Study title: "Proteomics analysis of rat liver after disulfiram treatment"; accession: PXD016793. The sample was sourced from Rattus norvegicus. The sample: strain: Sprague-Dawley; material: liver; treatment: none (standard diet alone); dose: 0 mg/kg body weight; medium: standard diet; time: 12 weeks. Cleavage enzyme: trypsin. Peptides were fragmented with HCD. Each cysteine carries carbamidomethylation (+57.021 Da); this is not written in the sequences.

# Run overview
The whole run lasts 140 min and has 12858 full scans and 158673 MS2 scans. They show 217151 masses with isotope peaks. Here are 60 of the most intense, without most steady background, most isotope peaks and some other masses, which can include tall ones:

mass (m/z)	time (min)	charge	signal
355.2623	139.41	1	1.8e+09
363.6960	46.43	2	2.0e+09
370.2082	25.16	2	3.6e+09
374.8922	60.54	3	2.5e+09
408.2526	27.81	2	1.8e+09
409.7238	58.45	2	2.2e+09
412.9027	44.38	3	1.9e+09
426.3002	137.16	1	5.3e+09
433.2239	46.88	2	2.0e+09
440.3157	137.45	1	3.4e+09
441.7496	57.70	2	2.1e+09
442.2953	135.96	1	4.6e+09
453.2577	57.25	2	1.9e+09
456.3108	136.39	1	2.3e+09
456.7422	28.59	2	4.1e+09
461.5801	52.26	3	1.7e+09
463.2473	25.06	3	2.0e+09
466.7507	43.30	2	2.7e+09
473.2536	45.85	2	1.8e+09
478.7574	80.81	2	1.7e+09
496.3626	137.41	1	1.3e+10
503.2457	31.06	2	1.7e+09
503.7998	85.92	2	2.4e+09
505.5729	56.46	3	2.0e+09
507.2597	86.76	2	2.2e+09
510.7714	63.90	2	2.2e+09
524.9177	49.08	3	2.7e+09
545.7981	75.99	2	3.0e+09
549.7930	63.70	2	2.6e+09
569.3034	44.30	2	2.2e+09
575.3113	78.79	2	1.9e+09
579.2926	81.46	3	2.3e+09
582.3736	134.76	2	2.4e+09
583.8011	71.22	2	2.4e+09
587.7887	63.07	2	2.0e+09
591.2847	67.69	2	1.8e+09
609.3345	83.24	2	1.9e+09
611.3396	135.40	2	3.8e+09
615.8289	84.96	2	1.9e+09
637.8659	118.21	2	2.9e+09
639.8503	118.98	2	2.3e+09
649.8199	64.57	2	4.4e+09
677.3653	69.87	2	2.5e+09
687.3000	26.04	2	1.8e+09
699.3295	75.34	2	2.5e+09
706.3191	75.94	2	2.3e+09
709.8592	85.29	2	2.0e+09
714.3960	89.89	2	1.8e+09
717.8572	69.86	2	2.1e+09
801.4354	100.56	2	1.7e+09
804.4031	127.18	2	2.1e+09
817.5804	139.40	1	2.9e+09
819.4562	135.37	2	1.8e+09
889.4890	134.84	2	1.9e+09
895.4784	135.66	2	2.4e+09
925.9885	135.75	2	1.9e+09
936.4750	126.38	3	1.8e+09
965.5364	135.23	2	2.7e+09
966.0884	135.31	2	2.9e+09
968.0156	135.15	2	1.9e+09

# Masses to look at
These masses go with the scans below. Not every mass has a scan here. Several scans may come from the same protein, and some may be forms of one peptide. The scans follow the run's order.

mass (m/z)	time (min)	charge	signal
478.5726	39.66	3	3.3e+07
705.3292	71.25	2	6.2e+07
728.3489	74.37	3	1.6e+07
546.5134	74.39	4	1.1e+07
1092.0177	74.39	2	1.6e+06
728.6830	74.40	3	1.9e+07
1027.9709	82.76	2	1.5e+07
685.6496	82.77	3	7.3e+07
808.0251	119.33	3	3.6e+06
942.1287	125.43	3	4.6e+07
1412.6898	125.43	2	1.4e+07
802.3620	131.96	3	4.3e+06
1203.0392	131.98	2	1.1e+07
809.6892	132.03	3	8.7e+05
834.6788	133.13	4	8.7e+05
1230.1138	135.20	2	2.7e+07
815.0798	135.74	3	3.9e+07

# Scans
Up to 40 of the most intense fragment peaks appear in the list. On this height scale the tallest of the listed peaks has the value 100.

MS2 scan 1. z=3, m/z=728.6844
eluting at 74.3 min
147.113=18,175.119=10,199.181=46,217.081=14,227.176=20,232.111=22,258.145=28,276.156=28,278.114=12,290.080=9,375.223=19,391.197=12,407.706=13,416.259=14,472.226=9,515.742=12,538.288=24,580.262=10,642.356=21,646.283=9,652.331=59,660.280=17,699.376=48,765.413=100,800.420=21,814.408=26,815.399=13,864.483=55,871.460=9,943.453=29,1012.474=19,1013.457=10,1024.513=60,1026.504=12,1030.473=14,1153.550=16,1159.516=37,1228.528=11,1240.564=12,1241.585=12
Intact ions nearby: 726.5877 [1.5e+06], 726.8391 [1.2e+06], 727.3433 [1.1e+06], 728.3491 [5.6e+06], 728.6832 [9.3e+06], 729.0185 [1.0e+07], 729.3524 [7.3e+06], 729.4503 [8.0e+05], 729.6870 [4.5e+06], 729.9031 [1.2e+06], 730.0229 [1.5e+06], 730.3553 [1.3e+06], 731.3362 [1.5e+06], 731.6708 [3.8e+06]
Best hit: KLRGEDDESECVINYVEK isolated at M+1
ID confidence: 99%
Fragment annotation: y6 = 765.413, y8 = 1024.513, y5 = 652.331, y7 = 864.483, b6 = 699.376, b10 = 1159.516, b8 = 943.453, y2-18 = 258.145, y2 = 276.156, b7 = 814.408, y4 = 538.288, y3 = 375.223, b9-18 = 1012.474, y1 = 147.113, b11^2+ = 660.280, y9 = 1153.550, b9 = 1030.473, internal-ES = 217.081, b7^2+ = 407.706, b9^2+ = 515.742, internal-INY = 391.197, internal-NY = 278.114, b9-17 = 1013.457, b10^2+ = 580.262, internal-EC = 290.080, b8^2+ = 472.226

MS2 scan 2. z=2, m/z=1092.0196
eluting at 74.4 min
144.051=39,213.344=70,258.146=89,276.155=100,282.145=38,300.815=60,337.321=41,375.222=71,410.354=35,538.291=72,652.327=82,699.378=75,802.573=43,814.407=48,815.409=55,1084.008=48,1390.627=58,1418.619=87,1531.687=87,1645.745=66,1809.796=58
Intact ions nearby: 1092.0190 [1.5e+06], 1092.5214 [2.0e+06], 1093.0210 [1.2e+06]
Best hit: KLRGEDDESECVINYVEK
ID confidence: 90%
Fragment annotation: y2 = 276.155, y2-18 = 258.146, b13 = 1531.687, b12 = 1418.619, y5 = 652.327, b6 = 699.378, y4 = 538.291, y3 = 375.222, b14 = 1645.745, a12 = 1390.627, b7 = 814.407

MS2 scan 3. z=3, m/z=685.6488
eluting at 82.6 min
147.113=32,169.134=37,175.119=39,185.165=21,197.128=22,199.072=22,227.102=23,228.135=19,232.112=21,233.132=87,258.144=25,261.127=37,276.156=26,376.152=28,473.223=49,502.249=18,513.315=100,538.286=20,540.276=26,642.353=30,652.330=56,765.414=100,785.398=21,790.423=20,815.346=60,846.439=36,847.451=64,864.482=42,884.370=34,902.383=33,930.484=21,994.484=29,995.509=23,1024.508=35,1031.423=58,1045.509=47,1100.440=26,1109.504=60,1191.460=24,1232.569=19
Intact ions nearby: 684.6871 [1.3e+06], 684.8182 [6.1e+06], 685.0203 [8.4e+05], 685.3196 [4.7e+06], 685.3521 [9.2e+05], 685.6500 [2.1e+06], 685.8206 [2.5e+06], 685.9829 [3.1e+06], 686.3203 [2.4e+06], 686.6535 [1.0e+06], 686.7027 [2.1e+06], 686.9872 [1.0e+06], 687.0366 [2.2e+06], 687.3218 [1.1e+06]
Relative to scan 2, this peptide measures about 128.10 Da lighter. Recurring here: scan 2's y2, y4 and y5.
Best hit: LRGEDDESECVINYVEK
ID confidence: 99%
Fragment annotation: y6 = 765.414, y7-17 = 847.451, b7 = 815.346, b9 = 1031.423, y5 = 652.330, y7 = 864.482, y8 = 1024.508, b8-18 = 884.370, b8 = 902.383, y1 = 147.113, y2 = 276.156, y2-18 = 258.144, b10 = 1191.460, y4 = 538.286, internal-IN = 228.135

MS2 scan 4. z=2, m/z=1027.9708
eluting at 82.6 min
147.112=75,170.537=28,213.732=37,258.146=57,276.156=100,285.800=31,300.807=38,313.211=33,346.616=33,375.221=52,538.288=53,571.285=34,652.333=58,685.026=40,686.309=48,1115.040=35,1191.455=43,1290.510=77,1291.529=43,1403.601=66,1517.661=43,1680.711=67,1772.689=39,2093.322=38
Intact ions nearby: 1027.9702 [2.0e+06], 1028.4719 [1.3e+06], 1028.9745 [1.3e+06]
Same neutral mass as scan 3, at another charge and at about the same time. The peaks in common include scan 3's b10, y1, y2, y4 and y5.
Best hit: LRGEDDESECVINYVEK
ID confidence: 99%
Fragment annotation: y2 = 276.156, b11 = 1290.510, y1 = 147.112, b14 = 1680.711, b12 = 1403.601, y5 = 652.333, y2-18 = 258.146, y4 = 538.288, y3 = 375.221, b6 = 686.309, b13 = 1517.661, b10 = 1191.455, b5 = 571.285

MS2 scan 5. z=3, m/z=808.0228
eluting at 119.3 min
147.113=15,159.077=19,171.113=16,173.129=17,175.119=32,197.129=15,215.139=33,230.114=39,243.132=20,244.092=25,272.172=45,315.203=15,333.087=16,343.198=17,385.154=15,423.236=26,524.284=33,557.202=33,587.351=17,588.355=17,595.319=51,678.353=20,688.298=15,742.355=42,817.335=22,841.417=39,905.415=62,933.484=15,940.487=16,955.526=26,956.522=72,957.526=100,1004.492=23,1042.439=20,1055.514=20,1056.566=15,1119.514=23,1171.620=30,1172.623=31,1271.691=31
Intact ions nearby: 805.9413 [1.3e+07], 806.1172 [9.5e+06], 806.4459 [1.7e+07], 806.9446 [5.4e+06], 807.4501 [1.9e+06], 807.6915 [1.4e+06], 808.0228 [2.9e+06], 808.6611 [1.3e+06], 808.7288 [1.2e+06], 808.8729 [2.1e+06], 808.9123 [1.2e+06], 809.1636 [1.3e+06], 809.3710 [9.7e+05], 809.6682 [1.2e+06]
Best hit: ELCDGLELENEDVYM[+15.9949]ATTFR isolated at M+1
ID confidence: 75%
Other candidates: ELCDGLELEN[+0.9840]EDVYM[+15.9949]ATTFR [20%]
Fragment annotation under the best match: y7 = 905.415, y5 = 595.319, y6 = 742.355, y7-64 = 841.417, a2 = 215.139, y4 = 524.284, b5-18 = 557.202, y1 = 175.119, y3 = 423.236, y9 = 1119.514, y8 = 1004.492, b7 = 817.335, b2 = 243.132, y9-64 = 1055.514, y6-64 = 678.353, internal-CDG = 333.087, y8-64 = 940.487, b6 = 688.298, b3-18 = 385.154

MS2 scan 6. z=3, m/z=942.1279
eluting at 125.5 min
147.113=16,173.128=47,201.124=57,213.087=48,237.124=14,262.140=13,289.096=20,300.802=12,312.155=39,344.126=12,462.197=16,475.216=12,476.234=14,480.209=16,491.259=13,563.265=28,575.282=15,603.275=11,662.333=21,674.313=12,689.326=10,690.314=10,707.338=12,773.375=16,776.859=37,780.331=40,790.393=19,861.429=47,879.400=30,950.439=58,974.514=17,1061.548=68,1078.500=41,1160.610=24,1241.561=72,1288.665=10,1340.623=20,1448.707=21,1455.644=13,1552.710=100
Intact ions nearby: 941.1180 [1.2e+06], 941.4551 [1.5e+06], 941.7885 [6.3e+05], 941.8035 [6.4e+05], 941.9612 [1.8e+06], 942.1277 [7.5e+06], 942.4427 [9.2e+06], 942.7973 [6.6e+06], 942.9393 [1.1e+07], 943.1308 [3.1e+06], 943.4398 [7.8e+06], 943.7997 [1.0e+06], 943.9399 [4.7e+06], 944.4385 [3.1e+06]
Best hit: TYNTINPTDGSVICQVSLAQVSDVDK
ID confidence: 99%
Fragment annotation: y10 = 1061.548, y8 = 861.429, y5 = 563.265, y11 = 1160.610, y13 = 1448.707, y6 = 662.333, y7 = 790.393, y9 = 974.514, b4-18 = 462.197, y7-17 = 773.375, b4 = 480.209, y1 = 147.113, b5-18 = 575.282, a2 = 237.124, y4 = 476.234, y2 = 262.140, b6 = 707.338, b6-18 = 689.326, y12 = 1288.665, b6-17 = 690.314

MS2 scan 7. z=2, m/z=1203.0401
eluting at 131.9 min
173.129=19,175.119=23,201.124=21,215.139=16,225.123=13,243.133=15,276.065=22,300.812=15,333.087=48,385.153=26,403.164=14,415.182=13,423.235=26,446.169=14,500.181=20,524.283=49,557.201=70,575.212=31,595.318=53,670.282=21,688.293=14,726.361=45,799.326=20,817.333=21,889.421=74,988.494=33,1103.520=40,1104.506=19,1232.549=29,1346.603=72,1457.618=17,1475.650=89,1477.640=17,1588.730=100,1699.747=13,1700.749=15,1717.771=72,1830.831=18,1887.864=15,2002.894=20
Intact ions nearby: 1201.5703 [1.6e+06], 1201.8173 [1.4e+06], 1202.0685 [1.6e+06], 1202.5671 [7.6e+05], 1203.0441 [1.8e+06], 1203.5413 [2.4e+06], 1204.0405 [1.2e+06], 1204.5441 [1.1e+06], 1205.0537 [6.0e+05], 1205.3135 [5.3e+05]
Best hit: ELCDGLELENEDVYMATTFR
ID confidence: 99%
Fragment annotation: y13 = 1588.730, y12 = 1475.650, y7 = 889.421, y11 = 1346.603, y14 = 1717.771, b5-18 = 557.201, y5 = 595.318, y4 = 524.283, internal-CDG = 333.087, y6 = 726.361, y9 = 1103.520, y8 = 988.494, b5 = 575.212, y10 = 1232.549, y3 = 423.235, b3-18 = 385.153, y1 = 175.119, internal-CD = 276.065, b6-18 = 670.282, b7 = 817.333, b4-18 = 500.181, b7-18 = 799.326, y17 = 2002.894, y15 = 1830.831, y12-18 = 1457.618, a2 = 215.139, y16 = 1887.864, b2 = 243.133, y14-17 = 1700.749, internal-LCDG = 446.169, b6 = 688.293, b3 = 403.164, internal-DGLE = 415.182, b2-18 = 225.123, y14-18 = 1699.747

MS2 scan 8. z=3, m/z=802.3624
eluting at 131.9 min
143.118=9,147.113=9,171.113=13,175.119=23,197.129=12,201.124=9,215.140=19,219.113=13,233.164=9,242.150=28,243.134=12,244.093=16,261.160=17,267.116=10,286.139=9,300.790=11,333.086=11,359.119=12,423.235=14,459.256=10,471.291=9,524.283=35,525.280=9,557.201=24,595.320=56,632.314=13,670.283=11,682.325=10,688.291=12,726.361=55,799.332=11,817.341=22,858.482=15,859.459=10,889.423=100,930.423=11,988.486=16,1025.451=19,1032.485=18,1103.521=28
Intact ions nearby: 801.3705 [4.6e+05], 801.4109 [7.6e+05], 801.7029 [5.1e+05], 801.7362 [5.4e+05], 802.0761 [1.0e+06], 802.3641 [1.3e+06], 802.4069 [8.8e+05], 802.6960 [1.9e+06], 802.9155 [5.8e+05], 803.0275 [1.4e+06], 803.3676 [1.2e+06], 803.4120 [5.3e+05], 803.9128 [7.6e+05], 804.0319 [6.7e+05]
Same neutral mass as scan 7, in a different charge state and at about the same time. Recurring here: scan 7's y1, y3, y4, y5, y6, y7, y8 and y9.
Best hit: ELCDGLELENEDVYMATTFR
ID confidence: 99%
Fragment annotation: y7 = 889.423, y5 = 595.320, y6 = 726.361, y4 = 524.283, y9 = 1103.521, b5-18 = 557.201, y1 = 175.119, b7 = 817.341, a2 = 215.140, y8 = 988.486, internal-EN = 244.093, y3 = 423.235, internal-GL = 171.113, b2 = 243.134, b6 = 688.291, internal-NED = 359.119, b7-18 = 799.332, b8 = 930.423, b6-18 = 670.283, internal-CDG = 333.086, internal-DGL = 286.139, internal-GL-28 = 143.118

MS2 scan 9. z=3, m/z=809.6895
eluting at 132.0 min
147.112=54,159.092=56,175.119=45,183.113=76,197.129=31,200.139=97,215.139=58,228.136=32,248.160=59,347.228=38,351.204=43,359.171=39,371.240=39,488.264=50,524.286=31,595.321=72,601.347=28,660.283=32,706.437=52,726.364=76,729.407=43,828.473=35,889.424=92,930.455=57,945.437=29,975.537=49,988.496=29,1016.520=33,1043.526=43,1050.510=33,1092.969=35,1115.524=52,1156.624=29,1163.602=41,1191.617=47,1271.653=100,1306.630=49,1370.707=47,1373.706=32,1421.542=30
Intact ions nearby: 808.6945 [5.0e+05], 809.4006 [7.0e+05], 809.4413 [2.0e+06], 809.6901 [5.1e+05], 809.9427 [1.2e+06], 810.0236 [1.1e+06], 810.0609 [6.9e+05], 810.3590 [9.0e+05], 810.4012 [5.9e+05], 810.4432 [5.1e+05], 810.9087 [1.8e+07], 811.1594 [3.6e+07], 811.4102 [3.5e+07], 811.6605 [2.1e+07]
Best hit: ELCDGLELENEDVYMATTFR with a sodium ion in place of a proton (+21.982 Da) (unlocalised)
ID confidence: 40%
Fragment annotation: y7 = 889.424, y6 = 726.364, y5 = 595.321, a2 = 215.139, y1 = 175.119, y18^2+ = 1092.969, y4 = 524.286, y8 = 988.496

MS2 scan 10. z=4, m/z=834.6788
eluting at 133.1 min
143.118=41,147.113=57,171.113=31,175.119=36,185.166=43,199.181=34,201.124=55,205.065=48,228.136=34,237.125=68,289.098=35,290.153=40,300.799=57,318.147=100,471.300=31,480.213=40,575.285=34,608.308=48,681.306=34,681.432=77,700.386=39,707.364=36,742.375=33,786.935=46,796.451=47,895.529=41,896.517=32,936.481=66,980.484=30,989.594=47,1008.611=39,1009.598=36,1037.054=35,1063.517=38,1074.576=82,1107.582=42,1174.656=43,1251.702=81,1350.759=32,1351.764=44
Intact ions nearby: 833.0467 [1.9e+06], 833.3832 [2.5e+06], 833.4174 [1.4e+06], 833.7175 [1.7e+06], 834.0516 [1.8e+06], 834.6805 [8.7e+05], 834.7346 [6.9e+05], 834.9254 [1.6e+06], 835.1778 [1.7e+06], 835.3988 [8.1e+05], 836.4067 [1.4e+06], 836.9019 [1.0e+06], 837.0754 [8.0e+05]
Compared with scan 6, this peptide measures about 511.32 Da heavier. Shared peaks include scan 6's b4 and y1. Shifted by that mass: scan 6's y5 to 1074.576 (y11 here).
Best hit: TYNTINPTDGSVICQVSLAQVSDVDKAVAAAK
ID confidence: 60%
Fragment annotation: y11 = 1074.576, a2 = 237.125, y1 = 147.113, y2-17 = 201.124, y16^2+ = 786.935, b4 = 480.213, y20^2+ = 1037.054, b5-18 = 575.285

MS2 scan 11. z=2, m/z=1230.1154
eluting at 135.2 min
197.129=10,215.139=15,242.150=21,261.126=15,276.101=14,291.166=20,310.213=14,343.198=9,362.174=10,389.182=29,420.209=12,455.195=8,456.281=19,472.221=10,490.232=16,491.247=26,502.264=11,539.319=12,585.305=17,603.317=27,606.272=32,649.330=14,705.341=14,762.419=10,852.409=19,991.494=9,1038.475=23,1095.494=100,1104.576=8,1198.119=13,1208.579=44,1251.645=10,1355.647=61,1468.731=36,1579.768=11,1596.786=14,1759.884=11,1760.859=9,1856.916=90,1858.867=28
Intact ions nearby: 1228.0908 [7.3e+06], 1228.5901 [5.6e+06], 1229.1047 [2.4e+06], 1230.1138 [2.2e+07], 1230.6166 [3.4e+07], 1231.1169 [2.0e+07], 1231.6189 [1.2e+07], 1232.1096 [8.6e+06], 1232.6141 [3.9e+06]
Best hit: LTLQM[+15.9949]PYQLFIGGEFVDAEGSK
ID confidence: 99%
Fragment annotation: y11 = 1095.494, y17 = 1856.916, y13 = 1355.647, y12 = 1208.579, y14 = 1468.731, y6 = 606.272, internal-PYQ = 389.182, b5 = 603.317, y5 = 491.247, y10 = 1038.475, internal-LQ = 242.150, y3 = 291.166, b4 = 456.281, y8 = 852.409, b5-18 = 585.305, internal-TLQM[+15.9949] = 490.232, b2 = 215.139, internal-QM[+15.9949] = 276.101, b3-18 = 310.213, y15 = 1596.786, y7 = 705.341, internal-PYQLF = 649.330, prec-64^2+ = 1198.119, b5-64 = 539.319, y4 = 420.209, y15-17 = 1579.768, internal-PYQL = 502.264, b10 = 1251.645, b2-18 = 197.129, internal-PYQLFI = 762.419, internal-FVD = 362.174, internal-TLQ = 343.198, b8 = 991.494, b9 = 1104.576

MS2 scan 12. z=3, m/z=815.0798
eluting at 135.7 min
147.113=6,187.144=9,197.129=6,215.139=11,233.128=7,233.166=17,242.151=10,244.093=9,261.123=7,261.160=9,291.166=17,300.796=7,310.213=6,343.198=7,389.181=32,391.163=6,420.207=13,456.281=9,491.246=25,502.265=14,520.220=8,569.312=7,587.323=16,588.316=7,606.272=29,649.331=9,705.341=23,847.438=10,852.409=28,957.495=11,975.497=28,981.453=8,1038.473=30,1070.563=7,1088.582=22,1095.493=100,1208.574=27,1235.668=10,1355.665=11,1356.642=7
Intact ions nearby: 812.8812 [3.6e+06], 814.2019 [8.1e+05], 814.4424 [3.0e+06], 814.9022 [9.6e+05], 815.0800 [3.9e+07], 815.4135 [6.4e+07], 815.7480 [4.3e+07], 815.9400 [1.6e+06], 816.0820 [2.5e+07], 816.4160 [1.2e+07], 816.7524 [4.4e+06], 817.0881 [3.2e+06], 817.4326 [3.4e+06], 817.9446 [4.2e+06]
Compared with scan 11, this peptide measures about 16.00 Da lighter. Shared peaks include scan 11's y4, y5, y6, y7, y8, y10, y11 and y12. Shifted by that mass: scan 11's b5 to 587.323, b8 to 975.497, b9 to 1088.582.
Best hit: LTLQMPYQLFIGGEFVDAEGSK
ID confidence: 99%
Fragment annotation: y11 = 1095.493, internal-PYQ = 389.181, y10 = 1038.473, y6 = 606.272, b8 = 975.497, y8 = 852.409, y12 = 1208.574, y5 = 491.246, y7 = 705.341, b9 = 1088.582, y3 = 291.166, internal-LF-28 = 233.166, b5 = 587.323, internal-PYQL = 502.265, y4 = 420.207, b2 = 215.139, internal-LQ = 242.151, b7 = 847.438, internal-GGE = 244.093, b4 = 456.281, a2 = 187.144, internal-PYQLF = 649.331, internal-LF = 261.160, internal-QMPY = 520.220, y9 = 981.453, b9-18 = 1070.563, internal-PY-28 = 233.128, b5-18 = 569.312, internal-TLQ = 343.198, internal-PY = 261.123, b2-18 = 197.129, b3-18 = 310.213, internal-GGEF = 391.163, y1 = 147.113

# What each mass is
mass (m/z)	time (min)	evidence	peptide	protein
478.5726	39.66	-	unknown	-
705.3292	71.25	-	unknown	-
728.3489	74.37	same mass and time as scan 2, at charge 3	KLRGEDDESECVINYVEK	Aldh1l1
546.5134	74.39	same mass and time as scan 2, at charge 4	KLRGEDDESECVINYVEK	Aldh1l1
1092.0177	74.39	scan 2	KLRGEDDESECVINYVEK	Aldh1l1
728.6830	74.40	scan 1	KLRGEDDESECVINYVEK isolated at M+1	Aldh1l1
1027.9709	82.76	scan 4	LRGEDDESECVINYVEK	Aldh1l1
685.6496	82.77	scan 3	LRGEDDESECVINYVEK	Aldh1l1
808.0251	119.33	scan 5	ELCDGLELENEDVYM[+15.9949]ATTFR isolated at M+1 (uncertain)	Aldh1l1
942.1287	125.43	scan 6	TYNTINPTDGSVICQVSLAQVSDVDK	Aldh1l1
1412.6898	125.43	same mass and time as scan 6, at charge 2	TYNTINPTDGSVICQVSLAQVSDVDK	Aldh1l1
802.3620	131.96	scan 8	ELCDGLELENEDVYMATTFR	Aldh1l1
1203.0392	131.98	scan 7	ELCDGLELENEDVYMATTFR	Aldh1l1
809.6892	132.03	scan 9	ELCDGLELENEDVYMATTFR with a sodium ion in place of a proton (+21.982 Da); the site is not settled (only a guess)	Aldh1l1, if the peptide is right
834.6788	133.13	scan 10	TYNTINPTDGSVICQVSLAQVSDVDKAVAAAK (uncertain)	Aldh1l1, if the peptide is right
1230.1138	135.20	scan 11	LTLQM[+15.9949]PYQLFIGGEFVDAEGSK	Aldh1l1
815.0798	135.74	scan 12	LTLQMPYQLFIGGEFVDAEGSK	Aldh1l1

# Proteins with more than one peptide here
- Scans 1, 2, 3, 4, 5, 6, 7, 8, 11 and 12: 5 peptides of Cytosolic 10-formyltetrahydrofolate dehydrogenase (Aldh1l1, P28037). These scans cover residues 366-385, 394-411 and 416-463 of its 902 residues. Scans 9 and 10 may belong here too.